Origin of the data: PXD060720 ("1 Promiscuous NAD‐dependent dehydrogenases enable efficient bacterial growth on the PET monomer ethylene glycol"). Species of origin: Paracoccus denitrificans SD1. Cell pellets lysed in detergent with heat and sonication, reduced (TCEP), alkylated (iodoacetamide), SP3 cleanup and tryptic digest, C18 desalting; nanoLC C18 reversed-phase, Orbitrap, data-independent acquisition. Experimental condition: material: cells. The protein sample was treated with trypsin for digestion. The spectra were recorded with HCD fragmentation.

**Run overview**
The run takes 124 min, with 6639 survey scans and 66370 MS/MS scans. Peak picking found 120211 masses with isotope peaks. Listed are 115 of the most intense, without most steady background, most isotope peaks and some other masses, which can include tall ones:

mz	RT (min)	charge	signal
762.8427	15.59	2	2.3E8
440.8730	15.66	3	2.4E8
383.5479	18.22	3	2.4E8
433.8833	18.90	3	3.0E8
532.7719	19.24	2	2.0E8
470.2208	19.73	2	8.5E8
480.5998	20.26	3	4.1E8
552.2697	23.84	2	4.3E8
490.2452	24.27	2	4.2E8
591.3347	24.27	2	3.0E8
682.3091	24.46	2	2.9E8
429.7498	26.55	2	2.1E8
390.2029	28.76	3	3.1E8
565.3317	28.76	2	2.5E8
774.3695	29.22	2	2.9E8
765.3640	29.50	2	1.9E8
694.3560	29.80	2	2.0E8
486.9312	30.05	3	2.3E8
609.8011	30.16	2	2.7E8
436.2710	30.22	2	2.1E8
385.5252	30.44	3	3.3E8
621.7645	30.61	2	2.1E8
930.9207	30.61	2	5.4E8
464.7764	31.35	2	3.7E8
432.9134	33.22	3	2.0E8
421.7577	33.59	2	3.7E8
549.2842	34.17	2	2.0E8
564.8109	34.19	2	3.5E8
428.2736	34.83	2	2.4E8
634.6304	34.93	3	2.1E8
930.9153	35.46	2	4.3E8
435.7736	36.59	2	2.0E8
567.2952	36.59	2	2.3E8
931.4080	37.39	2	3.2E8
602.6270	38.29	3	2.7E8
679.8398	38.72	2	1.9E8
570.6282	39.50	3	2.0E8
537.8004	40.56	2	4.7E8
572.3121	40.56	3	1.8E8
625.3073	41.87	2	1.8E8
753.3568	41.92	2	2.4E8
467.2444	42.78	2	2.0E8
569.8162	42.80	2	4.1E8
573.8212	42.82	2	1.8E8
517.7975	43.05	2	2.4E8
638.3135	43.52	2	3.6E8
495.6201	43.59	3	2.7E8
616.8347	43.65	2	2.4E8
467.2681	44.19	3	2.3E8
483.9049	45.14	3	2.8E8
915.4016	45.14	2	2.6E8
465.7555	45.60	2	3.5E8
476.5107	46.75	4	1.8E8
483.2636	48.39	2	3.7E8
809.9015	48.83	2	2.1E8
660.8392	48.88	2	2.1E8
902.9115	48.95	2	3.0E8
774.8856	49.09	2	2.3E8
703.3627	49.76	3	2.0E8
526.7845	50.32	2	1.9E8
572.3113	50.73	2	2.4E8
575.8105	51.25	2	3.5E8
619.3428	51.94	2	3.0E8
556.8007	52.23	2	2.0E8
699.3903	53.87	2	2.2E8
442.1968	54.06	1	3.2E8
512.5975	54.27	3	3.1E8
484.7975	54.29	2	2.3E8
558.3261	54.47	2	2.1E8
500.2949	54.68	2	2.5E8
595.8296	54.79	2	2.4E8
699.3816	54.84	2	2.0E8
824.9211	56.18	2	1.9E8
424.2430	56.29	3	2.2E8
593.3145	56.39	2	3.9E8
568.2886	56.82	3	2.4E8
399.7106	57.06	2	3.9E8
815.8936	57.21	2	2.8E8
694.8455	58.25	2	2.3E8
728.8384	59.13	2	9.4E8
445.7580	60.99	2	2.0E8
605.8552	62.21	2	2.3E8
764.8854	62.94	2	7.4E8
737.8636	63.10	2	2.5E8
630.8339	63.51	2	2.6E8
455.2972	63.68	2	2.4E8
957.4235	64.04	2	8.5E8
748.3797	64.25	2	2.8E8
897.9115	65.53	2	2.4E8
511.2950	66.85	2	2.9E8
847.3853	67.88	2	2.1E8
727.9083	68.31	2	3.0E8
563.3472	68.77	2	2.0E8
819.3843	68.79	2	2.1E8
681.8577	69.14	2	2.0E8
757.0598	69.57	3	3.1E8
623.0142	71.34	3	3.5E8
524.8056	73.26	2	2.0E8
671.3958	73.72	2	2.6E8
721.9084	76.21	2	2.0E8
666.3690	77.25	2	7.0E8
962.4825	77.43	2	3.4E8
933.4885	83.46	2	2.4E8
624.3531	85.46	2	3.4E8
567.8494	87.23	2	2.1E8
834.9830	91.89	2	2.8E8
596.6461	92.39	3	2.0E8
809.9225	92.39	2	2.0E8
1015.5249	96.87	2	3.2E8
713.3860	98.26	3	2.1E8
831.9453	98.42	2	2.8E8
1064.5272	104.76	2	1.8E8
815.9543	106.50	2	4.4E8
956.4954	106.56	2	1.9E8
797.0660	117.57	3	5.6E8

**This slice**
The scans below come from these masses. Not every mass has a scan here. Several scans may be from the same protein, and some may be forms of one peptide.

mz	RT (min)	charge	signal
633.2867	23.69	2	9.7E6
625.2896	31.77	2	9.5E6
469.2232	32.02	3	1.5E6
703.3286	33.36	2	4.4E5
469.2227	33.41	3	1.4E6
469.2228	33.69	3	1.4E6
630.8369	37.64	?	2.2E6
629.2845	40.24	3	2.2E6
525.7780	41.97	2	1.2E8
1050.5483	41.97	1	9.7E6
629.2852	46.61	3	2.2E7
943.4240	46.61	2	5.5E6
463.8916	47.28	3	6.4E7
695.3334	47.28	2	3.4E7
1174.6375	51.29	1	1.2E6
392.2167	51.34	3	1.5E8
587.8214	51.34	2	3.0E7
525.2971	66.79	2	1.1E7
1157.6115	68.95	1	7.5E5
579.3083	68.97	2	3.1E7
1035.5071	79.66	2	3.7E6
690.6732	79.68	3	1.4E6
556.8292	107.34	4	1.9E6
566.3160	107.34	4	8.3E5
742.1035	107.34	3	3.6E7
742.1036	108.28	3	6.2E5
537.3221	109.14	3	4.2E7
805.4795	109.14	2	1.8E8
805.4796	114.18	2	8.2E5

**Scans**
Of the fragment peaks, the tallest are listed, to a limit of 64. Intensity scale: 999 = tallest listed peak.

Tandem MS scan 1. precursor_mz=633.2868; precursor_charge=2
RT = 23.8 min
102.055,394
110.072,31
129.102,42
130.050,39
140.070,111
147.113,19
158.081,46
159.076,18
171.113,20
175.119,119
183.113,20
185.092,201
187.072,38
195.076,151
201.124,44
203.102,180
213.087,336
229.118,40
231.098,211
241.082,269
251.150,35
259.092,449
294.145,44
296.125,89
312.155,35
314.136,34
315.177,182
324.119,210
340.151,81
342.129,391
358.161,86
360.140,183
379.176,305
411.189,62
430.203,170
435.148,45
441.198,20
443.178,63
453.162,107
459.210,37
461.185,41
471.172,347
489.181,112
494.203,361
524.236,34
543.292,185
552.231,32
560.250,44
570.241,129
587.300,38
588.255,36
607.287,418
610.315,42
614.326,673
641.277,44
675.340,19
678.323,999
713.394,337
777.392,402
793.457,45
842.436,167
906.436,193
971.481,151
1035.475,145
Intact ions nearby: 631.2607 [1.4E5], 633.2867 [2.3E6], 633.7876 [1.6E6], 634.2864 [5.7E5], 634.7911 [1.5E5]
Labelled peaks:
| m/z | ion |
|---|---|
| 102.055 | a1 |
| 171.113 | int VA |
| 175.119 | y1 |
| 201.124 | int EV-CO |
| 203.102 | a2 |
| 213.087 | b2-H2O |
| 229.118 | int EV |
| 231.098 | b2 |
| 241.082 | int EE-H2O |
| 259.092 | int EE |
| 315.177 | y3-CH4SO |
| 340.151 | int EEV-H2O |
| 342.129 | b3-H2O |
| 358.161 | int EEV |
| 360.140 | b3 |
| 379.176 | y3 |
| 430.203 | y4-CH4SO |
| 459.210 | int TEEV |
| 461.185 | a4 |
| 471.172 | b4-H2O |
| 489.181 | b4 |
| 494.203 | y4 |
| 543.292 | y5-CH4SO |
| 560.250 | y10-NH3^2 |
| 570.241 | b5-H2O |
| 588.255 | b5 |
| 607.287 | y5 |
| 614.326 | y6-CH4SO |
| 641.277 | b6-H2O |
| 678.323 | y6 |
| 713.394 | y7-CH4SO |
| 777.392 | y7 |
| 842.436 | y8-CH4SO |
| 906.436 | y8 |
| 971.481 | y9-CH4SO |
| 1035.475 | y9 |
Peptide call: ETEEVALDGM[+15.9949]R
Estimated probability: 99%
From: Acetyltransferase component of pyruvate dehydrogenase complex (Pden_3890, A1B8W2)

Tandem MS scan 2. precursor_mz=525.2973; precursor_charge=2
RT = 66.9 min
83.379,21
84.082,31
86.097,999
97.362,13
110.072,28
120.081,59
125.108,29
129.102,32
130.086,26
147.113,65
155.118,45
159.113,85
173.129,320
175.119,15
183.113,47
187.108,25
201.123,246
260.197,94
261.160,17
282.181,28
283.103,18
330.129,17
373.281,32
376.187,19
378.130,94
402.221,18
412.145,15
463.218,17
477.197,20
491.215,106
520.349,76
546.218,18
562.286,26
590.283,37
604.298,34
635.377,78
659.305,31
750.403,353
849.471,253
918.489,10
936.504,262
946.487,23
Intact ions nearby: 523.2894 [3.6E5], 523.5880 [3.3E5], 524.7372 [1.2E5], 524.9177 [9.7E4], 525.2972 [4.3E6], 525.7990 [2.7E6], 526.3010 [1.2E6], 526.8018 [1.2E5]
Labelled peaks:
| m/z | ion |
|---|---|
| 84.082 | Imm-K-NH3 |
| 86.097 | Imm-L/I |
| 120.081 | Imm-F |
| 129.102 | y1-H2O |
| 130.086 | y1-NH3 |
| 147.113 | y1 |
| 159.113 | int SV-CO |
| 173.129 | a2 |
| 183.113 | b2-H2O |
| 187.108 | int SV |
| 201.123 | b2 |
| 260.197 | y2 |
| 261.160 | int FI |
| 282.181 | b3-H2O |
| 330.129 | int VN[+0.9840]D |
| 373.281 | y3 |
| 376.187 | int DFI |
| 378.130 | int N[+0.9840]DF |
| 477.197 | int VN[+0.9840]DF |
| 491.215 | int N[+0.9840]DFI |
| 520.349 | y4 |
| 635.377 | y5 |
| 659.305 | b6-H2O |
| 750.403 | y6 |
| 849.471 | y7 |
| 918.489 | y8-H2O |
| 936.504 | y8 |
Peptide call: LSVN[+0.9840]DFIIK
Estimated probability: 99%
From: Acetyltransferase component of pyruvate dehydrogenase complex (Pden_3890, A1B8W2)

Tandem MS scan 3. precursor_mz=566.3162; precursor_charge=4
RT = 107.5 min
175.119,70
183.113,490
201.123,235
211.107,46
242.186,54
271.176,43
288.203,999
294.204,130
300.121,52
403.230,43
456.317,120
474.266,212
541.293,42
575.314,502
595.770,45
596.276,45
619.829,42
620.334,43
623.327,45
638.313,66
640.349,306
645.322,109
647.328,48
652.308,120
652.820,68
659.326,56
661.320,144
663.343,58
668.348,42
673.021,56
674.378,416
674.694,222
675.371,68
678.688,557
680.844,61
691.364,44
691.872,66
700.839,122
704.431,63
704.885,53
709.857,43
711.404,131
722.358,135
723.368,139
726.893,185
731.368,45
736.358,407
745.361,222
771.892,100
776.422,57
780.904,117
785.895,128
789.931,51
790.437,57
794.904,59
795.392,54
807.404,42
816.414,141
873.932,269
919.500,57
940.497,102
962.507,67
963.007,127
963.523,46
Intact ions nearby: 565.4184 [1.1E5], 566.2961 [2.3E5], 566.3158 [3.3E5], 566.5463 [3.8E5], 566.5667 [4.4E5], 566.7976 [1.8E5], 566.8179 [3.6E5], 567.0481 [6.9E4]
Labelled peaks:
| m/z | ion |
|---|---|
| 242.186 | b2 |
| 456.317 | y4 |
| 541.293 | b5 |
| 691.364 | y13^2 |
| 704.431 | y6 |
| 711.404 | b7 |
| 723.368 | b15^2 |
| 726.893 | y14^2 |
| 776.422 | y15^2 |
| 962.507 | y19^2 |
| 963.007 | y19^2 M+1 |
Peptide call: LKPSDVAVAVAIEGGLFTPVLK, carrying a calcium ion in place of two protons (+37.947 Da) at an undetermined site
Estimated probability: 40%
Other possibilities: something unlisted, probability 60%
From: Acetyltransferase component of pyruvate dehydrogenase complex (Pden_3890, A1B8W2), if the peptide is right

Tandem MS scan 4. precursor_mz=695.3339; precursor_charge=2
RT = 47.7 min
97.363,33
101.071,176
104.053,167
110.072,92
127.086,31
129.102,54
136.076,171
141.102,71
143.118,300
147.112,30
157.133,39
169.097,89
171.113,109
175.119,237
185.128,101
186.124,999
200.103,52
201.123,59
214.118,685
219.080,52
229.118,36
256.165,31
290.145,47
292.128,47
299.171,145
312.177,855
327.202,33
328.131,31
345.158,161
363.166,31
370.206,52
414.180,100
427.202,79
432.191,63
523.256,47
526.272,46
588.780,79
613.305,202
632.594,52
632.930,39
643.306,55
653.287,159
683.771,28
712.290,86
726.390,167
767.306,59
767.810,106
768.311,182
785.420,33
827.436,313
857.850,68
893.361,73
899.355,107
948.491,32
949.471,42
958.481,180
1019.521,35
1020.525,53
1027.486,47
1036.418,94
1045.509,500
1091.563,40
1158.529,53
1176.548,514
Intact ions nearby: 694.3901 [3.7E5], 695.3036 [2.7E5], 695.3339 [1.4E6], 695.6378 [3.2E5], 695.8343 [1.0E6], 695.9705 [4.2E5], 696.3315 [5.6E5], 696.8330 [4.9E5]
Labelled peaks:
| m/z | ion |
|---|---|
| 104.053 | Imm-M |
| 110.072 | Imm-H |
| 175.119 | y1 |
| 186.124 | a2 |
| 201.123 | int LS |
| 214.118 | b2 |
| 219.080 | int MS |
| 312.177 | y2 |
| 328.131 | b3-NH3 |
| 345.158 | b3 |
| 414.180 | b4-H2O |
| 427.202 | y3 |
| 432.191 | b4 |
| 523.256 | y9^2 |
| 526.272 | y4 |
| 588.780 | y10^2 |
| 613.305 | y5 |
| 726.390 | y6 |
| 827.436 | y7 |
| 958.481 | y8 |
| 1045.509 | y9 |
| 1158.529 | y10-H2O |
| 1176.548 | y10 |
Peptide call: NVMSMTLSVDHR
Estimated probability: 99%
From: Acetyltransferase component of pyruvate dehydrogenase complex (Pden_3890, A1B8W2)
Likely also present: GIQAYQGAMQHMDSFEDR, charge 3, m/z 695.30; its peaks: b2 171.113, y2 290.145, b3 299.171, b4 370.206, y5 653.287, y6 768.311, y7 899.355, y8 1036.418

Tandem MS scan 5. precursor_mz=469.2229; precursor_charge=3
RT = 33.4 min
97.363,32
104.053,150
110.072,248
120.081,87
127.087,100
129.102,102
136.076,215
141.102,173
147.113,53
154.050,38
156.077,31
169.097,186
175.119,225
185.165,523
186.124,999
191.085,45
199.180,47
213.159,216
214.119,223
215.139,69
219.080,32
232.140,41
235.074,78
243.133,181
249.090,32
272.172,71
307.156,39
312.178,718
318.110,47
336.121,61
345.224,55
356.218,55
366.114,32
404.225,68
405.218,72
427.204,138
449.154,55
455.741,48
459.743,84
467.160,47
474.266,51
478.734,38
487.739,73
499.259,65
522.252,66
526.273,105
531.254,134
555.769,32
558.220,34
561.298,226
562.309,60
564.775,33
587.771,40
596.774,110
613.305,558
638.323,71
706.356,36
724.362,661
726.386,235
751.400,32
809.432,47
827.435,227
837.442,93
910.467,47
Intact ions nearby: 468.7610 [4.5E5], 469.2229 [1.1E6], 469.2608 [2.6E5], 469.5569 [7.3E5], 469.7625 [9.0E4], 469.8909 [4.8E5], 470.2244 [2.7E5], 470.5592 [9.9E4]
Relative to scan 4, this peptide measures about 15.99 Da heavier. Shared peaks include scan 4's b2, y1, y2, y3, y4, y5, y6 and y7. Shifted by that mass, divided by the ion's charge: that scan's y9^2 to 531.254, y10^2 to 596.774.
Labelled peaks:
| m/z | ion |
|---|---|
| 104.053 | Imm-M |
| 110.072 | Imm-H |
| 175.119 | y1 |
| 186.124 | a2 |
| 191.085 | int MS-CO |
| 214.119 | b2 |
| 215.139 | int TL |
| 219.080 | int MS |
| 235.074 | int SM[+15.9949] |
| 249.090 | int M[+15.9949]T |
| 307.156 | y5^2 |
| 312.178 | y2 |
| 318.110 | int SM[+15.9949]T-H2O |
| 336.121 | int SM[+15.9949]T |
| 366.114 | int MSM[+15.9949] |
| 405.218 | y7-H2O^2 |
| 427.204 | y3 |
| 455.741 | y8-CH4SO^2 |
| 467.160 | int MSM[+15.9949]T |
| 478.734 | y8-H2O^2 |
| 487.739 | y8^2 |
| 499.259 | y9-CH4SO^2 |
| 522.252 | y9-H2O^2 |
| 526.273 | y4 |
| 531.254 | y9^2 |
| 564.775 | y10-CH4SO^2 |
| 587.771 | y10-H2O^2 |
| 596.774 | y10^2 |
| 613.305 | y5 |
| 726.386 | y6 |
| 809.432 | y7-H2O |
| 827.435 | y7 |
| 910.467 | y8-CH4SO |
Peptide call: NVMSM[+15.9949]TLSVDHR
Estimated probability: 99%
From: Acetyltransferase component of pyruvate dehydrogenase complex (Pden_3890, A1B8W2)
Likely also present: VLYSEIGR, charge 2, m/z 468.76; its peaks: b2 213.159, y2 232.140, y3 345.224, y4 474.266, y5 561.298, y6 724.362, y7 837.442

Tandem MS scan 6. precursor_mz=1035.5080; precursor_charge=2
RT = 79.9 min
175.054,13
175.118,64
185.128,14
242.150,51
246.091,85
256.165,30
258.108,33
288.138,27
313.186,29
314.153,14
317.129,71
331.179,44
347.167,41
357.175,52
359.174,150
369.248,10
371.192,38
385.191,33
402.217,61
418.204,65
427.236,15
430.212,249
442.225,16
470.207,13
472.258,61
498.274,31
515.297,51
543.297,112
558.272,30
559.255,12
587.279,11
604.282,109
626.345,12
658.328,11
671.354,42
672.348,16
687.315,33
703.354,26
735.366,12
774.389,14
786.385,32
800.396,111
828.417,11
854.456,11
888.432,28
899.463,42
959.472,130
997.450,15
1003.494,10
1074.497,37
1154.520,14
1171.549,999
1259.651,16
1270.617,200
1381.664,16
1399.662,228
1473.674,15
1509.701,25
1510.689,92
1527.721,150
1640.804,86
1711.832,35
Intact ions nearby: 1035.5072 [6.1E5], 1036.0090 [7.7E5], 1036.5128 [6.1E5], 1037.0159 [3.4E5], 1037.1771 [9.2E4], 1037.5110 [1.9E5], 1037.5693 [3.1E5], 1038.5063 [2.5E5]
Labelled peaks:
| m/z | ion |
|---|---|
| 175.054 | b2 |
| 175.118 | y1 |
| 185.128 | int AL |
| 242.150 | int LQ |
| 246.091 | b3 |
| 256.165 | int ALA |
| 258.108 | int QE |
| 288.138 | int CAL |
| 313.186 | int ALQ |
| 331.179 | a4 |
| 347.167 | y3 |
| 357.175 | int QEV |
| 359.174 | b4 |
| 369.248 | int ALAL |
| 371.192 | int LQE |
| 402.217 | a5 |
| 418.204 | y4 |
| 430.212 | b5 |
| 515.297 | a6 |
| 543.297 | b6 |
| 604.282 | y5 |
| 671.354 | b7 |
| 703.354 | y6 |
| 774.389 | y7 |
| 800.396 | b8 |
| 888.432 | y8 |
| 899.463 | b9 |
| 959.472 | y9 |
| 1074.497 | y10 |
| 1154.520 | y11-NH3 |
| 1171.549 | y11 |
| 1270.617 | y12 |
| 1399.662 | y13 |
| 1509.701 | y14-H2O |
| 1510.689 | y14-NH3 |
| 1527.721 | y14 |
| 1640.804 | y15 |
| 1711.832 | y16 |
Peptide call: ACALALQEVPDANAVWAGDR
Estimated probability: 90%
From: Acetyltransferase component of pyruvate dehydrogenase complex (Pden_3890, A1B8W2)

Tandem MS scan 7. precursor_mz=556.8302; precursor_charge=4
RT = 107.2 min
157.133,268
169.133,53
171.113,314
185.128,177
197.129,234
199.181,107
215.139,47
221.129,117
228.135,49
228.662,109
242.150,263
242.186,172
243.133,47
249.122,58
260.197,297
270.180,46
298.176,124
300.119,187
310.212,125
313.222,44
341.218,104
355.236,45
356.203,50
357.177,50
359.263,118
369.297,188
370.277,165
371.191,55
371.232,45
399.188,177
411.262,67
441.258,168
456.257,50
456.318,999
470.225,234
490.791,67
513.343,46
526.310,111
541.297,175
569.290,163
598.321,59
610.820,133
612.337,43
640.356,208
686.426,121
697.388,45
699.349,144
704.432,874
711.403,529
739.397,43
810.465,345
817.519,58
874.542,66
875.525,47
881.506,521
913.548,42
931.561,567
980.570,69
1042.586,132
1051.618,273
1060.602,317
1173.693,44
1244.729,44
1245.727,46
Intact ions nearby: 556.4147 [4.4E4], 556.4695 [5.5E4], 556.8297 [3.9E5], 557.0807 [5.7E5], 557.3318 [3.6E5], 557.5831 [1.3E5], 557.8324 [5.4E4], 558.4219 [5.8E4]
Labelled peaks:
| m/z | ion |
|---|---|
| 157.133 | int AI-CO |
| 169.133 | int PV-CO |
| 171.113 | int VA |
| 185.128 | int AI |
| 197.129 | int PV |
| 215.139 | int IE-CO |
| 221.129 | int FT-CO |
| 228.135 | int GGL |
| 228.662 | y4^2 |
| 242.150 | int AVA |
| 242.186 | b2 |
| 243.133 | int IE |
| 249.122 | int FT |
| 260.197 | y2 |
| 270.180 | y5-H2O^2 |
| 298.176 | int TPV |
| 300.119 | int PSD |
| 310.212 | int PVL |
| 341.218 | int VAVA |
| 355.236 | int AVAI |
| 356.203 | b7^2 |
| 357.177 | int IEGG |
| 359.263 | y3 |
| 371.191 | int AIEG |
| 399.188 | int PSDV |
| 411.262 | int TPVL |
| 441.258 | b9^2 |
| 456.318 | y4 |
| 470.225 | int PSDVA |
| 490.791 | b10^2 |
| 526.310 | b11^2 |
| 541.297 | b5 |
| 569.290 | int PSDVAV |
| 686.426 | y6-H2O |
| 704.432 | y6 |
| 711.403 | b7 |
| 810.465 | b8 |
| 817.519 | y7 |
| 874.542 | y8 |
| 881.506 | b9 |
| 913.548 | y9-H2O |
| 931.561 | y9 |
| 980.570 | b10 |
| 1042.586 | y10-H2O |
| 1051.618 | b11 |
| 1060.602 | y10 |
| 1173.693 | y11 |
| 1244.729 | y12 |
| 1245.727 | y12 M+1 |
Peptide call: LKPSDVAVAVAIEGGLFTPVLK
Estimated probability: 99%
From: Acetyltransferase component of pyruvate dehydrogenase complex (Pden_3890, A1B8W2)

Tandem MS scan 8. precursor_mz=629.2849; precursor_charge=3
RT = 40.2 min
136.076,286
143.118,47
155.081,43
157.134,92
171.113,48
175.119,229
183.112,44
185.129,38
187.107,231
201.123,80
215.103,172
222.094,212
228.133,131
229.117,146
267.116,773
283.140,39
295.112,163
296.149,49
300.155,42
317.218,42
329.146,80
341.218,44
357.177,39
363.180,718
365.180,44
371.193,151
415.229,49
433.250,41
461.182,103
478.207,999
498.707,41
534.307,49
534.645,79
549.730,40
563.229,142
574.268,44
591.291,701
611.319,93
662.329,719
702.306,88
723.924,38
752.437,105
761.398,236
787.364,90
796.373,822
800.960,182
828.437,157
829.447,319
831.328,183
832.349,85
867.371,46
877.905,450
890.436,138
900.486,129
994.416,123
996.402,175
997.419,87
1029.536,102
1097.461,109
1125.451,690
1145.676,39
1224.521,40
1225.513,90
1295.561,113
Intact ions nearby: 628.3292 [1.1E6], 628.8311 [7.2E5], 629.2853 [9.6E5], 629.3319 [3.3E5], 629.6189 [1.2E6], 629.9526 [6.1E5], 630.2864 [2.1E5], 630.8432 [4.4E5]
Labelled peaks:
| m/z | ion |
|---|---|
| 136.076 | Imm-Y |
| 143.118 | int VA-CO |
| 157.134 | int AL-CO |
| 171.113 | int VA |
| 175.119 | y1 |
| 185.129 | int AL |
| 201.123 | int EV-CO |
| 229.117 | int EV |
| 267.116 | a2 |
| 295.112 | b2 |
| 296.149 | y5^2 |
| 300.155 | int EVA |
| 357.177 | int ALDG |
| 363.180 | y3 |
| 461.182 | y4-NH3 |
| 478.207 | y4 |
| 498.707 | b8^2 |
| 563.229 | b9^2 |
| 574.268 | y5-NH3 |
| 591.291 | y5 |
| 662.329 | y6 |
| 761.398 | y7 |
| 787.364 | y14-H2O^2 |
| 796.373 | y14^2 |
| 867.371 | b7 |
| 877.905 | y15^2 |
| 890.436 | y8 |
| 996.402 | b8 |
| 1097.461 | a9 |
| 1125.451 | b9 |
| 1224.521 | b10 |
| 1295.561 | b11 |
Peptide call: MYADRETEEVALDGMR
Estimated probability: 99%
From: Acetyltransferase component of pyruvate dehydrogenase complex (Pden_3890, A1B8W2)

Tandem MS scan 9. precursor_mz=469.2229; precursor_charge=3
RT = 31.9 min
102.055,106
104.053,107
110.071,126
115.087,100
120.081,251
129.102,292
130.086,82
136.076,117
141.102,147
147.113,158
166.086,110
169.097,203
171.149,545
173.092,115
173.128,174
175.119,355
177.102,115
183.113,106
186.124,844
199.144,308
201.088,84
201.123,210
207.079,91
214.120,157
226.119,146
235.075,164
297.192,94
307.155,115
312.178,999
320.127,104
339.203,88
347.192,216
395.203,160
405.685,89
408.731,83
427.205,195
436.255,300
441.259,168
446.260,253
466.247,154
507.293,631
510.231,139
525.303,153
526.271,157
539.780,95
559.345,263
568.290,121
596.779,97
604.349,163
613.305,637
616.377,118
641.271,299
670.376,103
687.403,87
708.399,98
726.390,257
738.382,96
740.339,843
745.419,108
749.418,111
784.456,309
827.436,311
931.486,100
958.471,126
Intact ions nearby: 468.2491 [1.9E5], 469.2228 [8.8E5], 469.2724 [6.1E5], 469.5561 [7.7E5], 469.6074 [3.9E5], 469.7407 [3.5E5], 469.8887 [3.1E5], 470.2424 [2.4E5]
Same precursor as scan 5. A modification may sit on another residue here, which would move the fragments between the two sites. Recurring here: that scan's y2, y3, y4, y5, y5^2, y6, y7 and y10^2.
Labelled peaks:
| m/z | ion |
|---|---|
| 104.053 | Imm-M |
| 110.071 | Imm-H |
| 175.119 | y1 |
| 186.124 | a2 |
| 214.120 | b2 |
| 307.155 | y5^2 |
| 312.178 | y2 |
| 320.127 | int SMT |
| 427.205 | y3 |
| 526.271 | y4 |
| 596.779 | y10^2 |
| 613.305 | y5 |
| 726.390 | y6 |
| 827.436 | y7 |
| 958.471 | y8 |
Peptide call: NVM[+15.9949]SMTLSVDHR
Estimated probability: 75%
Other possibilities: NVMSM[+15.9949]TLSVDHR, probability 25%
From: Acetyltransferase component of pyruvate dehydrogenase complex (Pden_3890, A1B8W2)

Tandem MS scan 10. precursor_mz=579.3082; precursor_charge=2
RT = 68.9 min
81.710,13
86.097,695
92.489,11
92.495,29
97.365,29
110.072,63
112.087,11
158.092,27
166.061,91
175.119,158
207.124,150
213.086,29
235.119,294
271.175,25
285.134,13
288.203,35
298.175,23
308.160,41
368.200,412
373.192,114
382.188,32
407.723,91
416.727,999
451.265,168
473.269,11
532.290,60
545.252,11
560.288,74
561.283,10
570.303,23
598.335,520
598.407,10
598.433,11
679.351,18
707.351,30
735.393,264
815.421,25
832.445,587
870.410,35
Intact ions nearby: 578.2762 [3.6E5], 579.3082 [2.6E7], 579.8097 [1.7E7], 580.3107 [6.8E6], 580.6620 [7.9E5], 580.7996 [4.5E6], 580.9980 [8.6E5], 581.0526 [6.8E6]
Labelled peaks:
| m/z | ion |
|---|---|
| 86.097 | Imm-L/I |
| 110.072 | Imm-H |
| 112.087 | Imm-R-NH3 |
| 158.092 | y1-NH3 |
| 175.119 | y1 |
| 207.124 | int PH-CO |
| 213.086 | b2 |
| 235.119 | int PH |
| 271.175 | y2-NH3 |
| 285.134 | int HF |
| 288.203 | y2 |
| 298.175 | a3 |
| 308.160 | b3-H2O |
| 368.200 | y5^2 |
| 382.188 | int PHF |
| 416.727 | y6^2 |
| 451.265 | y3 |
| 473.269 | y7^2 |
| 532.290 | a5 |
| 545.252 | int PHFY |
| 560.288 | b5 |
| 561.283 | int HFYL |
| 570.303 | precursor-H2O^2 |
| 598.335 | y4 |
| 679.351 | a6 |
| 707.351 | b6 |
| 735.393 | y5 |
| 815.421 | y6-NH3 |
| 832.445 | y6 |
| 870.410 | b7 |
Peptide call: [-17.0265]-QTIPHFYLR
Estimated probability: 99%
From: Acetyltransferase component of pyruvate dehydrogenase complex (Pden_3890, A1B8W2)

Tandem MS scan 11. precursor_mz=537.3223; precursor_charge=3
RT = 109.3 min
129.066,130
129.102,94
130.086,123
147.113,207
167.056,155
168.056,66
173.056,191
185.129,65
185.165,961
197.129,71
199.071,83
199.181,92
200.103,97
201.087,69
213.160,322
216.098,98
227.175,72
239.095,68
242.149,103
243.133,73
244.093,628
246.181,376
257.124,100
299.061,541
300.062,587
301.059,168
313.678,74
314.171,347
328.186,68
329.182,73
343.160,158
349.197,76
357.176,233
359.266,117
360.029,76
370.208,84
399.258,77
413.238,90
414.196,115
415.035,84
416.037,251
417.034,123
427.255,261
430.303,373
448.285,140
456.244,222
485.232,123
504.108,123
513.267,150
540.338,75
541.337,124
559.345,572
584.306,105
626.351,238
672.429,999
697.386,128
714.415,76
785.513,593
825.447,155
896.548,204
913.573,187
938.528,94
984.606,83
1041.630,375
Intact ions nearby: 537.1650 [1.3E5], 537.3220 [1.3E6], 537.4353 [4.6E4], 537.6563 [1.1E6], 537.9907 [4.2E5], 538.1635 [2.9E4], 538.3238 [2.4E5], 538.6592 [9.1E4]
Labelled peaks:
| m/z | ion |
|---|---|
| 129.066 | int GA |
| 129.102 | y1-H2O |
| 130.086 | y1-NH3 |
| 147.113 | y1 |
| 173.056 | int DG |
| 185.129 | int AL |
| 185.165 | a2 |
| 199.181 | int LL-CO |
| 200.103 | int AQ |
| 201.087 | int EA |
| 213.160 | b2 |
| 227.175 | int LL |
| 242.149 | int QL |
| 243.133 | int LE |
| 244.093 | int DGA |
| 246.181 | y2 |
| 257.124 | int GAQ |
| 314.171 | int LEA |
| 328.186 | b3 |
| 357.176 | int IDGA |
| 359.266 | y3 |
| 370.208 | int LGAQ |
| 413.238 | int EAIV |
| 427.255 | int LLEA |
| 430.303 | y4 |
| 448.285 | y8-H2O^2 |
| 456.244 | b5 |
| 541.337 | y5-H2O |
| 559.345 | y5 |
| 626.351 | b7 |
| 672.429 | y6 |
| 697.386 | b8 |
| 785.513 | y7 |
| 825.447 | b9 |
| 896.548 | y8-NH3 |
| 913.573 | y8 |
| 938.528 | b10 |
| 984.606 | y9 |
| 1041.630 | y10 |
Peptide call: VIDGALGAQLLEAIVK
Estimated probability: 99%
From: Acetyltransferase component of pyruvate dehydrogenase complex (Pden_3890, A1B8W2)

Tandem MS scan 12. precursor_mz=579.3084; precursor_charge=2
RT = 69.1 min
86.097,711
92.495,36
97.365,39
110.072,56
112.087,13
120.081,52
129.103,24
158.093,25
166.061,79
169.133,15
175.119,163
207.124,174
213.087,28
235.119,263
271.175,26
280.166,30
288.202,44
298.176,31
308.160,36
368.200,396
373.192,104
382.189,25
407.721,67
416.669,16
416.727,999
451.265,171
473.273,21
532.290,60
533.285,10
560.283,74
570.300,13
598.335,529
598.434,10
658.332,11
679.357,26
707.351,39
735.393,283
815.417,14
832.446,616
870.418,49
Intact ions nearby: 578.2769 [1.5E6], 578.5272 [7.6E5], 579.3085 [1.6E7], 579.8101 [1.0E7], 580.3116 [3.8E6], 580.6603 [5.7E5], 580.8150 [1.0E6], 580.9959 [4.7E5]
The same precursor as scan 10 and at about the same time. The peaks in common include that scan's y2, y3, y4, y5, y5^2, y6, y6^2 and y7^2.
Labelled peaks:
| m/z | ion |
|---|---|
| 86.097 | Imm-L/I |
| 110.072 | Imm-H |
| 112.087 | Imm-R-NH3 |
| 120.081 | Imm-F |
| 158.093 | y1-NH3 |
| 175.119 | y1 |
| 207.124 | int PH-CO |
| 213.087 | b2 |
| 235.119 | int PH |
| 271.175 | y2-NH3 |
| 288.202 | y2 |
| 298.176 | a3 |
| 308.160 | b3-H2O |
| 368.200 | y5^2 |
| 382.189 | int PHF |
| 416.727 | y6^2 |
| 451.265 | y3 |
| 473.273 | y7^2 |
| 532.290 | a5 |
| 560.283 | b5 |
| 570.300 | precursor-H2O^2 |
| 598.335 | y4 |
| 658.332 | int PHFYL |
| 679.357 | a6 |
| 707.351 | b6 |
| 735.393 | y5 |
| 815.417 | y6-NH3 |
| 832.446 | y6 |
| 870.418 | b7 |
Peptide call: [-17.0265]-QTIPHFYLR
Estimated probability: 99%
From: Acetyltransferase component of pyruvate dehydrogenase complex (Pden_3890, A1B8W2)

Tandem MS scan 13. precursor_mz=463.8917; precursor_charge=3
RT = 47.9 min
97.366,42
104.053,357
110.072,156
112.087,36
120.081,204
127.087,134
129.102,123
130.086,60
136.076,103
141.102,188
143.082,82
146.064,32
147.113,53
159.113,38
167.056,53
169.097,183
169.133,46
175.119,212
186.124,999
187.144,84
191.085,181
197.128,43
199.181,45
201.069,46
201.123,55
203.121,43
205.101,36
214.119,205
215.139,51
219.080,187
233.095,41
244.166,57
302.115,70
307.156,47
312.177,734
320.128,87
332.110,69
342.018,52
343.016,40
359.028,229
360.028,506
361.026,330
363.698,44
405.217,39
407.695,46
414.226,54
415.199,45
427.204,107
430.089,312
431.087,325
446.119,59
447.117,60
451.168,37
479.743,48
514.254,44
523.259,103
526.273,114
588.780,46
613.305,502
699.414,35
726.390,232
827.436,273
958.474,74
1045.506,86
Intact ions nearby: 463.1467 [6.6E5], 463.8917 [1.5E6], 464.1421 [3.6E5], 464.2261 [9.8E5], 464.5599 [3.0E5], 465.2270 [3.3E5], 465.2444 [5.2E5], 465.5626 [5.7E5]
The same neutral mass as scan 4, at another charge and at about the same time. The peaks in common include that scan's y4, y5, y6, y7, y8, y9, y9^2 and y10^2.
Labelled peaks:
| m/z | ion |
|---|---|
| 104.053 | Imm-M |
| 110.072 | Imm-H |
| 112.087 | Imm-R-NH3 |
| 175.119 | y1 |
| 186.124 | a2 |
| 187.144 | int TL-CO |
| 191.085 | int MS-CO |
| 197.128 | int TL-H2O |
| 201.069 | int MS-H2O |
| 201.123 | int LS |
| 205.101 | y3-H2O^2 |
| 214.119 | b2 |
| 215.139 | int TL |
| 219.080 | int MS |
| 233.095 | int MT |
| 302.115 | int SMT-H2O |
| 307.156 | y5^2 |
| 312.177 | y2 |
| 320.128 | int SMT |
| 363.698 | y6^2 |
| 405.217 | y7-H2O^2 |
| 414.226 | y7^2 |
| 427.204 | y3 |
| 451.168 | int MSMT |
| 479.743 | y8^2 |
| 514.254 | y9-H2O^2 |
| 523.259 | y9^2 |
| 526.273 | y4 |
| 588.780 | y10^2 |
| 613.305 | y5 |
| 726.390 | y6 |
| 827.436 | y7 |
| 958.474 | y8 |
| 1045.506 | y9 |
Peptide call: NVMSMTLSVDHR
Estimated probability: 99%
From: Acetyltransferase component of pyruvate dehydrogenase complex (Pden_3890, A1B8W2)

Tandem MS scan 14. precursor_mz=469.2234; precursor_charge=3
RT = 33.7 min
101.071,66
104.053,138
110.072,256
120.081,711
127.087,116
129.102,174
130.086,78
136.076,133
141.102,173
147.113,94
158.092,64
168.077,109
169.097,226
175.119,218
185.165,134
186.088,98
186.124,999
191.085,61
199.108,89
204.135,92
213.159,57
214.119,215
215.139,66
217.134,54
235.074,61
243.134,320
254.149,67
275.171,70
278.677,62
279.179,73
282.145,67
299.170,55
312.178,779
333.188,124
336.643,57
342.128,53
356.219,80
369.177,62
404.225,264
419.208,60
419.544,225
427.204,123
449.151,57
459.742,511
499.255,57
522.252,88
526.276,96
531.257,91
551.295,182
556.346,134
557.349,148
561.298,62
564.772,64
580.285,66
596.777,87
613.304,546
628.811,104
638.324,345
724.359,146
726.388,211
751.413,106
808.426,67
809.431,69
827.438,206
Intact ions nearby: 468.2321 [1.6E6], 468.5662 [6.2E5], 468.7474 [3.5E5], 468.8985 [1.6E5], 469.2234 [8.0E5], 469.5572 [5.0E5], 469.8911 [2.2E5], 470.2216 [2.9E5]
The same precursor as scan 5 and at about the same time. Recurring here: that scan's y2, y3, y4, y5, y6, y7, y9^2 and y10^2.
Labelled peaks:
| m/z | ion |
|---|---|
| 104.053 | Imm-M |
| 110.072 | Imm-H |
| 158.092 | y1-NH3 |
| 175.119 | y1 |
| 186.124 | a2 |
| 214.119 | b2 |
| 312.178 | y2 |
| 427.204 | y3 |
| 499.255 | y9-CH4SO^2 |
| 522.252 | y9-H2O^2 |
| 526.276 | y4 |
| 531.257 | y9^2 |
| 596.777 | y10^2 |
| 613.304 | y5 |
| 726.388 | y6 |
| 809.431 | y7-H2O |
| 827.438 | y7 |
Peptide call: NVMSM[+15.9949]TLSVDHR
Estimated probability: 95%
Other possibilities: NVM[+15.9949]SMTLSVDHR, probability 5%
From: Acetyltransferase component of pyruvate dehydrogenase complex (Pden_3890, A1B8W2)

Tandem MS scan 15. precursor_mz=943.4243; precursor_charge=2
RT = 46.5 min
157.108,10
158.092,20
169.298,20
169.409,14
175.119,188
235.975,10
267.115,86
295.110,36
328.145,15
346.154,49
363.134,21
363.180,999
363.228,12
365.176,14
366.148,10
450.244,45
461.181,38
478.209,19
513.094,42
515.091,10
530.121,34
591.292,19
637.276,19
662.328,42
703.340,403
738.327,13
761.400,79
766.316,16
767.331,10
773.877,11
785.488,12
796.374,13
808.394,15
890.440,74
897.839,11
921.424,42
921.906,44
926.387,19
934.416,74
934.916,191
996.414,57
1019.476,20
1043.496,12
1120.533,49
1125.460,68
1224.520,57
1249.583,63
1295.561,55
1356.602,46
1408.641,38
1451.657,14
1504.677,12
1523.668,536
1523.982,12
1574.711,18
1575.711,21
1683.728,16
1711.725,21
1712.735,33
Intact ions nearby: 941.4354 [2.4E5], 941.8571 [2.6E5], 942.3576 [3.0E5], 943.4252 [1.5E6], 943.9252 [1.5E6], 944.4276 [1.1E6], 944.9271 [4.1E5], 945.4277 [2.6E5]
Same neutral mass as scan 8, in a different charge state, but 6 min later. Shared peaks include that scan's y1, y3, y4, y5, y6, y7, y8 and y14^2.
Labelled peaks:
| m/z | ion |
|---|---|
| 157.108 | y1-H2O |
| 158.092 | y1-NH3 |
| 175.119 | y1 |
| 267.115 | a2 |
| 295.110 | b2 |
| 346.154 | y3-NH3 |
| 363.180 | y3 |
| 366.148 | b3 |
| 461.181 | y4-NH3 |
| 478.209 | y4 |
| 591.292 | y5 |
| 637.276 | b5 |
| 662.328 | y6 |
| 703.340 | y12^2 |
| 738.327 | a6 |
| 761.400 | y7 |
| 766.316 | b6 |
| 796.374 | y14^2 |
| 890.440 | y8 |
| 934.416 | precursor-H2O^2 |
| 934.916 | precursor-NH3^2 |
| 996.414 | b8 |
| 1019.476 | y9 |
| 1120.533 | y10 |
| 1125.460 | b9 |
| 1224.520 | b10 |
| 1249.583 | y11 |
| 1295.561 | b11 |
| 1408.641 | b12 |
| 1523.668 | b13 |
| 1574.711 | y14-NH3 |
| 1575.711 | y14-NH3 M+1 |
| 1683.728 | a15 |
| 1711.725 | b15 |
| 1712.735 | b15 M+1 |
Peptide call: MYADRETEEVALDGMR
Estimated probability: 99%
From: Acetyltransferase component of pyruvate dehydrogenase complex (Pden_3890, A1B8W2)

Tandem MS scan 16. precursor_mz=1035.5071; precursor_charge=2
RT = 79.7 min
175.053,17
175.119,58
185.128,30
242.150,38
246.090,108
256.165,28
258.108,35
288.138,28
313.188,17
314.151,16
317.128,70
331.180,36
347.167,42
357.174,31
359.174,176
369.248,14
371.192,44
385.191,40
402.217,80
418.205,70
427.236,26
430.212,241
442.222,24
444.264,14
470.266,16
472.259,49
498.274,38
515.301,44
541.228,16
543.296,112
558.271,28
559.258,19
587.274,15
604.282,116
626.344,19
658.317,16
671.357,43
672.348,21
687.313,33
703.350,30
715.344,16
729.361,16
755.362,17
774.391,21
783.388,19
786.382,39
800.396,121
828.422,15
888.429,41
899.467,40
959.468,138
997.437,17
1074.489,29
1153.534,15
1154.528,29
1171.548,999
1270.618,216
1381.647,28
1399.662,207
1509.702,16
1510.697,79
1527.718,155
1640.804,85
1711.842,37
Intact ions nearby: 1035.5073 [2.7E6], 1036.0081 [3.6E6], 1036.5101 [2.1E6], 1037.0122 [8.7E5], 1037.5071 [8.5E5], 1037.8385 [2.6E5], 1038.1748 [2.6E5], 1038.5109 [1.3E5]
Same precursor as scan 6 and at about the same time. Shared peaks include scan 6's y9, y10, y11, y12, y13, y14, y15 and y16.
Labelled peaks:
| m/z | ion |
|---|---|
| 175.053 | b2 |
| 175.119 | y1 |
| 185.128 | int AL |
| 242.150 | int LQ |
| 246.090 | b3 |
| 256.165 | int ALA |
| 258.108 | int QE |
| 288.138 | int CAL |
| 313.188 | int ALQ |
| 331.180 | a4 |
| 347.167 | y3 |
| 357.174 | int QEV |
| 359.174 | b4 |
| 369.248 | int ALAL |
| 371.192 | int LQE |
| 402.217 | a5 |
| 418.205 | y4 |
| 430.212 | b5 |
| 515.301 | a6 |
| 543.296 | b6 |
| 604.282 | y5 |
| 671.357 | b7 |
| 703.350 | y6 |
| 755.362 | y14-H2O^2 |
| 774.391 | y7 |
| 800.396 | b8 |
| 888.429 | y8 |
| 899.467 | b9 |
| 959.468 | y9 |
| 1074.489 | y10 |
| 1153.534 | y11-H2O |
| 1154.528 | y11-NH3 |
| 1171.548 | y11 |
| 1270.618 | y12 |
| 1381.647 | y13-H2O |
| 1399.662 | y13 |
| 1509.702 | y14-H2O |
| 1510.697 | y14-NH3 |
| 1527.718 | y14 |
| 1640.804 | y15 |
| 1711.842 | y16 |
Peptide call: ACALALQEVPDANAVWAGDR
Estimated probability: 90%
From: Acetyltransferase component of pyruvate dehydrogenase complex (Pden_3890, A1B8W2)

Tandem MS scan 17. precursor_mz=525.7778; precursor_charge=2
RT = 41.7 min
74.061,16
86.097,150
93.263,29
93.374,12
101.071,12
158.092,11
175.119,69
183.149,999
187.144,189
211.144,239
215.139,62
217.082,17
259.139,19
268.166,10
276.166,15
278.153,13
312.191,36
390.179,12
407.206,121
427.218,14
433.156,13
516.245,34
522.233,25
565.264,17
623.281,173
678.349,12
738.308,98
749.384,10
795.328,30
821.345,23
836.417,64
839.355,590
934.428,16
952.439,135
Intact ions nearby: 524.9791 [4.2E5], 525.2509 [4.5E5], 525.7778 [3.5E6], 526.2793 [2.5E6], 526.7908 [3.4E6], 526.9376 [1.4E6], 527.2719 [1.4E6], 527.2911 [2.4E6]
Labelled peaks:
| m/z | ion |
|---|---|
| 74.061 | a1 |
| 86.097 | Imm-L/I |
| 187.144 | a2 |
| 215.139 | b2 |
| 278.153 | y2 |
| 565.264 | y5 |
| 678.349 | y6 |
| 749.384 | y7 |
| 836.417 | y8 |
Peptide call: TLSALSAEMK
Estimated probability: 99%
From: Acetyltransferase component of pyruvate dehydrogenase complex (Pden_3890, A1B8W2)

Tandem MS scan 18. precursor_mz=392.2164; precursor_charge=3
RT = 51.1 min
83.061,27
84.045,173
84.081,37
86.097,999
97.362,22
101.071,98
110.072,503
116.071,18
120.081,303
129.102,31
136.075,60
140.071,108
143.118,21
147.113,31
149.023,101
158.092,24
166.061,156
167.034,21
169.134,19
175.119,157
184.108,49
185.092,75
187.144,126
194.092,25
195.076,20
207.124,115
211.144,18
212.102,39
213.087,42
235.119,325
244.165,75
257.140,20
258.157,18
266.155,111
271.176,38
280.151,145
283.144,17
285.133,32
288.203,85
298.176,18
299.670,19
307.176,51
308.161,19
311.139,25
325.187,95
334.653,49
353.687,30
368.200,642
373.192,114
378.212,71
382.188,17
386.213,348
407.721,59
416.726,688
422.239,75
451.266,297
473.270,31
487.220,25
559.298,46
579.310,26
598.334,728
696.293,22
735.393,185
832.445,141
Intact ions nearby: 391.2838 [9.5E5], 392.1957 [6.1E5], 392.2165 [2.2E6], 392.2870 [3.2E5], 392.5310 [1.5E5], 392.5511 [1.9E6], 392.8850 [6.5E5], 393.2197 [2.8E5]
Relative to scan 12, the neutral mass is about 17.03 Da heavier. The peaks in common include scan 12's y2, y3, y4, y5, y5^2, y6, y6^2 and y7^2.
Labelled peaks:
| m/z | ion |
|---|---|
| 84.045 | Imm-Q-NH3 |
| 86.097 | Imm-L/I |
| 101.071 | a1 |
| 110.072 | Imm-H |
| 120.081 | Imm-F |
| 136.075 | Imm-Y |
| 158.092 | y1-NH3 |
| 175.119 | y1 |
| 207.124 | int PH-CO |
| 211.144 | int IP |
| 212.102 | b2-H2O |
| 213.087 | b2-NH3 |
| 235.119 | int PH |
| 257.140 | int HF-CO |
| 271.176 | y2-NH3 |
| 280.151 | b5-H2O^2 |
| 283.144 | int FY-CO |
| 285.133 | int HF |
| 288.203 | y2 |
| 299.670 | y4^2 |
| 311.139 | int FY |
| 325.187 | b3-H2O |
| 353.687 | b6-H2O^2 |
| 368.200 | y5^2 |
| 382.188 | int PHF |
| 386.213 | precursor-H2O^3 |
| 416.726 | y6^2 |
| 422.239 | b4-H2O |
| 451.266 | y3 |
| 473.270 | y7^2 |
| 559.298 | b5-H2O |
| 598.334 | y4 |
| 735.393 | y5 |
| 832.445 | y6 |
Peptide call: QTIPHFYLR
Estimated probability: 99%
From: Acetyltransferase component of pyruvate dehydrogenase complex (Pden_3890, A1B8W2)

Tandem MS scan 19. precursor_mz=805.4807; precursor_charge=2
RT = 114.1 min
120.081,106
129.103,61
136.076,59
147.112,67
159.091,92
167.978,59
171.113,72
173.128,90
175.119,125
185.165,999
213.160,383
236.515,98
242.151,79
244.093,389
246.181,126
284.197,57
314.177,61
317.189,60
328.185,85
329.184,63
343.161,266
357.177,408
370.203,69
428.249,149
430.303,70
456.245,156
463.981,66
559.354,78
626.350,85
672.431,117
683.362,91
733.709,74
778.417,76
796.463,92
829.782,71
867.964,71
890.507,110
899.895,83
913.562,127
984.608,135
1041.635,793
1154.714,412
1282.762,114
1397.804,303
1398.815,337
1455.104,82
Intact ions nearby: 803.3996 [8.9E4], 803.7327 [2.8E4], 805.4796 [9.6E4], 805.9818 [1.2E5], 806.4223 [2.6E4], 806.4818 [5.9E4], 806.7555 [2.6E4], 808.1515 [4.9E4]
Same neutral mass as scan 11, in a different charge state, but 5 min later. Shared peaks include that scan's y1, y2, y4, y5, y6, y8, y9 and y10.
Labelled peaks:
| m/z | ion |
|---|---|
| 129.103 | y1-H2O |
| 147.112 | y1 |
| 171.113 | int LG |
| 185.165 | a2 |
| 213.160 | b2 |
| 242.151 | int QL |
| 244.093 | int DGA |
| 246.181 | y2 |
| 284.197 | int AIV |
| 328.185 | b3 |
| 357.177 | int IDGA |
| 428.249 | a5 |
| 430.303 | y4 |
| 456.245 | b5 |
| 559.354 | y5 |
| 626.350 | b7 |
| 672.431 | y6 |
| 796.463 | precursor-H2O^2 |
| 913.562 | y8 |
| 984.608 | y9 |
| 1041.635 | y10 |
| 1154.714 | y11 |
| 1282.762 | y13 |
| 1397.804 | y14 |
| 1398.815 | y14 M+1 |
Peptide call: VIDGALGAQLLEAIVK
Estimated probability: 99%
From: Acetyltransferase component of pyruvate dehydrogenase complex (Pden_3890, A1B8W2)

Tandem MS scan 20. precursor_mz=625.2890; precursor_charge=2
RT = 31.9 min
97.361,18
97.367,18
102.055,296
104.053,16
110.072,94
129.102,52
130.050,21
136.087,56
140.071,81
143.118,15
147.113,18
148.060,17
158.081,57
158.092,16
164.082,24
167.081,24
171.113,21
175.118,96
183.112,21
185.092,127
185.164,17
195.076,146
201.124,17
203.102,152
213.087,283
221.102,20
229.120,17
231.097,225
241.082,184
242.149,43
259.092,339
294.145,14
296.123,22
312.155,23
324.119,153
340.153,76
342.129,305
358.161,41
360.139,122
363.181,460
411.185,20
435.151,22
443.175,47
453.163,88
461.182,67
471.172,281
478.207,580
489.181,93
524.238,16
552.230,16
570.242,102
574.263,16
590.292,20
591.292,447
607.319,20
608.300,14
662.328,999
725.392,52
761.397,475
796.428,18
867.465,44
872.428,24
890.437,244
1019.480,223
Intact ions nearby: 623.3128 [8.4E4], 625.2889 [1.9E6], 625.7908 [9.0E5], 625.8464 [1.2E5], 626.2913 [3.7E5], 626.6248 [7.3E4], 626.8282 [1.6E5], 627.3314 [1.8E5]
Against scan 1, this peptide measures about 16.00 Da lighter. The peaks in common include that scan's b2, b3, b4 and y1. Shifted by that mass: that scan's y3 to 363.181, y4 to 478.207, y5 to 591.292, y6 to 662.328, y7 to 761.397.
Labelled peaks:
| m/z | ion |
|---|---|
| 102.055 | a1 |
| 104.053 | Imm-M |
| 143.118 | int VA-CO |
| 158.092 | y1-NH3 |
| 171.113 | int VA |
| 175.118 | y1 |
| 201.124 | int EV-CO |
| 203.102 | a2 |
| 213.087 | b2-H2O |
| 229.120 | int EV |
| 231.097 | b2 |
| 241.082 | int EE-H2O |
| 259.092 | int EE |
| 340.153 | int EEV-H2O |
| 342.129 | b3-H2O |
| 358.161 | int EEV |
| 360.139 | b3 |
| 363.181 | y3 |
| 461.182 | y4-NH3 |
| 471.172 | b4-H2O |
| 478.207 | y4 |
| 489.181 | b4 |
| 570.242 | b5-H2O |
| 574.263 | y5-NH3 |
| 591.292 | y5 |
| 662.328 | y6 |
| 761.397 | y7 |
| 872.428 | y8-H2O |
| 890.437 | y8 |
| 1019.480 | y9 |
Peptide call: ETEEVALDGMR
Estimated probability: 99%
From: Acetyltransferase component of pyruvate dehydrogenase complex (Pden_3890, A1B8W2)

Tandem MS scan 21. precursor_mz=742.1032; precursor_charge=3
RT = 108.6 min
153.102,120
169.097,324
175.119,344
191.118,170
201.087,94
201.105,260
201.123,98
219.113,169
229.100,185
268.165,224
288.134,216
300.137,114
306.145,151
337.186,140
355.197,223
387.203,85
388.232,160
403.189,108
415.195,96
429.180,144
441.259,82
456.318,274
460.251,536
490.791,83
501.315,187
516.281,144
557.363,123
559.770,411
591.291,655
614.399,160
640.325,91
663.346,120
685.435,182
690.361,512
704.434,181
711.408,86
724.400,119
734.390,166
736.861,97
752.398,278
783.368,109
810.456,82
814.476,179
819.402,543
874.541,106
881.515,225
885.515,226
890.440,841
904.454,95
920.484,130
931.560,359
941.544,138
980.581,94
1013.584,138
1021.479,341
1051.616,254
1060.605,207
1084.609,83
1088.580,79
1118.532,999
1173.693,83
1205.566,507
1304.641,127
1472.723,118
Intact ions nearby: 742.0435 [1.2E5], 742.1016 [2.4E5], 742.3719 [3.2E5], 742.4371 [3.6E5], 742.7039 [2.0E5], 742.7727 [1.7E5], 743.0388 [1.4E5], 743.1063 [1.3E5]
The same neutral mass as scan 7, in a different charge state. Recurring here: that scan's b10^2, b11, y4, y6, y8, y9, y10 and y11.
Labelled peaks:
| m/z | ion |
|---|---|
| 441.259 | b9^2 |
| 456.318 | y4 |
| 490.791 | b10^2 |
| 557.363 | y5 |
| 704.434 | y6 |
| 711.408 | b7 |
| 874.541 | y8 |
| 881.515 | b9 |
| 931.560 | y9 |
| 980.581 | b10 |
| 1051.616 | b11 |
| 1060.605 | y10 |
| 1173.693 | y11 |
Peptide call: LKPSDVAVAVAIEGGLFTPVLK
Estimated probability: 99%
From: Acetyltransferase component of pyruvate dehydrogenase complex (Pden_3890, A1B8W2)
Likely also present: EFGVVSEFDMAQAEALLAAAR, charge 3, m/z 742.37; its peaks: y1 175.119, y4 388.232, y5 501.315, y6 614.399, y7 685.435, y8 814.476, y9 885.515, y11 1084.609

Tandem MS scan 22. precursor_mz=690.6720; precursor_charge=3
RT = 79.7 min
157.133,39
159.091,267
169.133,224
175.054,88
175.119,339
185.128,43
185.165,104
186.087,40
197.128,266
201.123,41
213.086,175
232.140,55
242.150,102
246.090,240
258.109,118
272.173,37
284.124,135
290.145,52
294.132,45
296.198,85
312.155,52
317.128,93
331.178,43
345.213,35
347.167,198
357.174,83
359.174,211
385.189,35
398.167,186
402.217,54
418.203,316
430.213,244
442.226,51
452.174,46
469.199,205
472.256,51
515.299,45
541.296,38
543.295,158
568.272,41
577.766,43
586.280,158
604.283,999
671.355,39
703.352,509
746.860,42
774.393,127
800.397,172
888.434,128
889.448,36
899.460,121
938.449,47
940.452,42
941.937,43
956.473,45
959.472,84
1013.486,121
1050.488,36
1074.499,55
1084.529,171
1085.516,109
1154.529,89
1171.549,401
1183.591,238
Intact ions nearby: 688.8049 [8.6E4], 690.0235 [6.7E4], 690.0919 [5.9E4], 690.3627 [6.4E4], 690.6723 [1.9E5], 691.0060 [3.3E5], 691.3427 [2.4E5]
Same neutral mass as scan 16, in a different charge state and at about the same time. Recurring here: that scan's y4, y5, y6, y7, y8, y9, y10 and y11.
Labelled peaks:
| m/z | ion |
|---|---|
| 157.133 | int AL-CO |
| 159.091 | Imm-W |
| 169.133 | int VP-CO |
| 175.054 | b2 |
| 175.119 | y1 |
| 185.128 | int AL |
| 186.087 | int AN |
| 197.128 | int VP |
| 213.086 | int PD |
| 242.150 | int LQ |
| 246.090 | b3 |
| 258.109 | int QE |
| 284.124 | int PDA |
| 290.145 | y2 |
| 294.132 | y5-NH3^2 |
| 312.155 | int VPD |
| 331.178 | a4 |
| 347.167 | y3 |
| 357.174 | int QEV |
| 359.174 | b4 |
| 398.167 | int PDAN |
| 402.217 | a5 |
| 418.203 | y4 |
| 430.213 | b5 |
| 515.299 | a6 |
| 543.295 | b6 |
| 568.272 | int PDANAV |
| 577.766 | y11-NH3^2 |
| 586.280 | y11^2 |
| 604.283 | y5 |
| 671.355 | b7 |
| 703.352 | y6 |
| 774.393 | y7 |
| 800.397 | b8 |
| 888.434 | y8 |
| 899.460 | b9 |
| 959.472 | y9 |
| 1074.499 | y10 |
| 1154.529 | y11-NH3 |
| 1171.549 | y11 |
Peptide call: ACALALQEVPDANAVWAGDR
Estimated probability: 90%
From: Acetyltransferase component of pyruvate dehydrogenase complex (Pden_3890, A1B8W2)

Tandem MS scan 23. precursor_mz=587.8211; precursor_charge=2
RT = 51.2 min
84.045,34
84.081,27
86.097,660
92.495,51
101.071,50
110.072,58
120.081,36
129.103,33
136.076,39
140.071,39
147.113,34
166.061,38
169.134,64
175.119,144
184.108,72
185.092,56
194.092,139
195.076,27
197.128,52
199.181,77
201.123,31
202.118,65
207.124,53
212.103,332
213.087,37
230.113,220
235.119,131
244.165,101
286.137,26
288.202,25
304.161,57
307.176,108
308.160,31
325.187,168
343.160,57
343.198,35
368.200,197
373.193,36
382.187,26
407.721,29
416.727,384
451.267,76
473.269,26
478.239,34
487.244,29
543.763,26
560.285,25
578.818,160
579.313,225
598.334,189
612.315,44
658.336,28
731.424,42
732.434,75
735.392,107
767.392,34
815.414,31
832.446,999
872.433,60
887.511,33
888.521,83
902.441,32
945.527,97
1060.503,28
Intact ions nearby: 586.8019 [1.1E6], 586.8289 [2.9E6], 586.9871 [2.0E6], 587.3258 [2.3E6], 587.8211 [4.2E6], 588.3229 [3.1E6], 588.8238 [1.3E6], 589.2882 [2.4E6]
Same neutral mass as scan 18, in a different charge state and at about the same time. The peaks in common include that scan's y2, y3, y4, y5, y5^2, y6, y6^2 and y7^2.
Labelled peaks:
| m/z | ion |
|---|---|
| 84.045 | Imm-Q-NH3 |
| 86.097 | Imm-L/I |
| 101.071 | a1 |
| 110.072 | Imm-H |
| 120.081 | Imm-F |
| 136.076 | Imm-Y |
| 175.119 | y1 |
| 202.118 | a2 |
| 207.124 | int PH-CO |
| 212.103 | b2-H2O |
| 213.087 | b2-NH3 |
| 230.113 | b2 |
| 235.119 | int PH |
| 288.202 | y2 |
| 325.187 | b3-H2O |
| 343.198 | b3 |
| 368.200 | y5^2 |
| 382.187 | int PHF |
| 416.727 | y6^2 |
| 451.267 | y3 |
| 473.269 | y7^2 |
| 560.285 | b5-NH3 |
| 578.818 | precursor-H2O^2 |
| 579.313 | precursor-NH3^2 |
| 598.334 | y4 |
| 658.336 | int PHFYL |
| 735.392 | y5 |
| 815.414 | y6-NH3 |
| 832.446 | y6 |
| 945.527 | y7 |
Peptide call: QTIPHFYLR
Estimated probability: 99%
From: Acetyltransferase component of pyruvate dehydrogenase complex (Pden_3890, A1B8W2)

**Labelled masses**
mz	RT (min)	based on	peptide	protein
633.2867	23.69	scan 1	ETEEVALDGM[+15.9949]R	Acetyltransferase component of pyruvate dehydrogenase complex (A1B8W2)
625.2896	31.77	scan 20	ETEEVALDGMR	Acetyltransferase component of pyruvate dehydrogenase complex (A1B8W2)
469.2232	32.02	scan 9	NVM[+15.9949]SMTLSVDHR (site uncertain)	Acetyltransferase component of pyruvate dehydrogenase complex (A1B8W2)
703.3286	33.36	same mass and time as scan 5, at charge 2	NVMSM[+15.9949]TLSVDHR	Acetyltransferase component of pyruvate dehydrogenase complex (A1B8W2)
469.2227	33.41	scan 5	NVMSM[+15.9949]TLSVDHR	Acetyltransferase component of pyruvate dehydrogenase complex (A1B8W2)
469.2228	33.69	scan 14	NVMSM[+15.9949]TLSVDHR (site uncertain)	Acetyltransferase component of pyruvate dehydrogenase complex (A1B8W2)
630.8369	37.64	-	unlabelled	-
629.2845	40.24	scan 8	MYADRETEEVALDGMR	Acetyltransferase component of pyruvate dehydrogenase complex (A1B8W2)
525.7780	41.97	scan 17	TLSALSAEMK	Acetyltransferase component of pyruvate dehydrogenase complex (A1B8W2)
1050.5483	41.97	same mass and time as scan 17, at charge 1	TLSALSAEMK	Acetyltransferase component of pyruvate dehydrogenase complex (A1B8W2)
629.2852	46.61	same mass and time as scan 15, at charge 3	MYADRETEEVALDGMR	Acetyltransferase component of pyruvate dehydrogenase complex (A1B8W2)
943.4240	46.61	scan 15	MYADRETEEVALDGMR	Acetyltransferase component of pyruvate dehydrogenase complex (A1B8W2)
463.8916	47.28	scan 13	NVMSMTLSVDHR	Acetyltransferase component of pyruvate dehydrogenase complex (A1B8W2)
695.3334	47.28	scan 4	NVMSMTLSVDHR	Acetyltransferase component of pyruvate dehydrogenase complex (A1B8W2)
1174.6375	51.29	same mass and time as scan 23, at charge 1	QTIPHFYLR	Acetyltransferase component of pyruvate dehydrogenase complex (A1B8W2)
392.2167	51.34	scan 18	QTIPHFYLR	Acetyltransferase component of pyruvate dehydrogenase complex (A1B8W2)
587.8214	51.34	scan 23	QTIPHFYLR	Acetyltransferase component of pyruvate dehydrogenase complex (A1B8W2)
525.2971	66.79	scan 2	LSVN[+0.9840]DFIIK	Acetyltransferase component of pyruvate dehydrogenase complex (A1B8W2)
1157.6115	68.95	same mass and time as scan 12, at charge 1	[-17.0265]-QTIPHFYLR	Acetyltransferase component of pyruvate dehydrogenase complex (A1B8W2)
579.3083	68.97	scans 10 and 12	[-17.0265]-QTIPHFYLR	Acetyltransferase component of pyruvate dehydrogenase complex (A1B8W2)
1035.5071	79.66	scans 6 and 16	ACALALQEVPDANAVWAGDR	Acetyltransferase component of pyruvate dehydrogenase complex (A1B8W2)
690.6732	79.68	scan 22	ACALALQEVPDANAVWAGDR	Acetyltransferase component of pyruvate dehydrogenase complex (A1B8W2)
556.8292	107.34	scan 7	LKPSDVAVAVAIEGGLFTPVLK	Acetyltransferase component of pyruvate dehydrogenase complex (A1B8W2)
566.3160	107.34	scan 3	LKPSDVAVAVAIEGGLFTPVLK plus a calcium ion in place of two protons (+37.947 Da), site not determined (only a guess)	Acetyltransferase component of pyruvate dehydrogenase complex (A1B8W2), if the peptide is right
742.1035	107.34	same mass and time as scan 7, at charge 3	LKPSDVAVAVAIEGGLFTPVLK	Acetyltransferase component of pyruvate dehydrogenase complex (A1B8W2)
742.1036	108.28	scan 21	LKPSDVAVAVAIEGGLFTPVLK	Acetyltransferase component of pyruvate dehydrogenase complex (A1B8W2)
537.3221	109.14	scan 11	VIDGALGAQLLEAIVK	Acetyltransferase component of pyruvate dehydrogenase complex (A1B8W2)
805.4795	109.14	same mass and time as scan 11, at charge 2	VIDGALGAQLLEAIVK	Acetyltransferase component of pyruvate dehydrogenase complex (A1B8W2)
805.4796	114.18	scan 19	VIDGALGAQLLEAIVK	Acetyltransferase component of pyruvate dehydrogenase complex (A1B8W2)

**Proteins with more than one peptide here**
- Scans 1, 2, 4, 5, 6, 7, 8, 9, 10, 11, 12, 13, 14, 15, 16, 17, 18, 19, 20, 21, 22 and 23: 9 peptides of Acetyltransferase component of pyruvate dehydrogenase complex (Pden_3890, A1B8W2). These scans cover residues 202-217, 229-237, 263-291, 295-316, 322-331 and 397-424 of its 434 residues. Scan 3 may belong here too.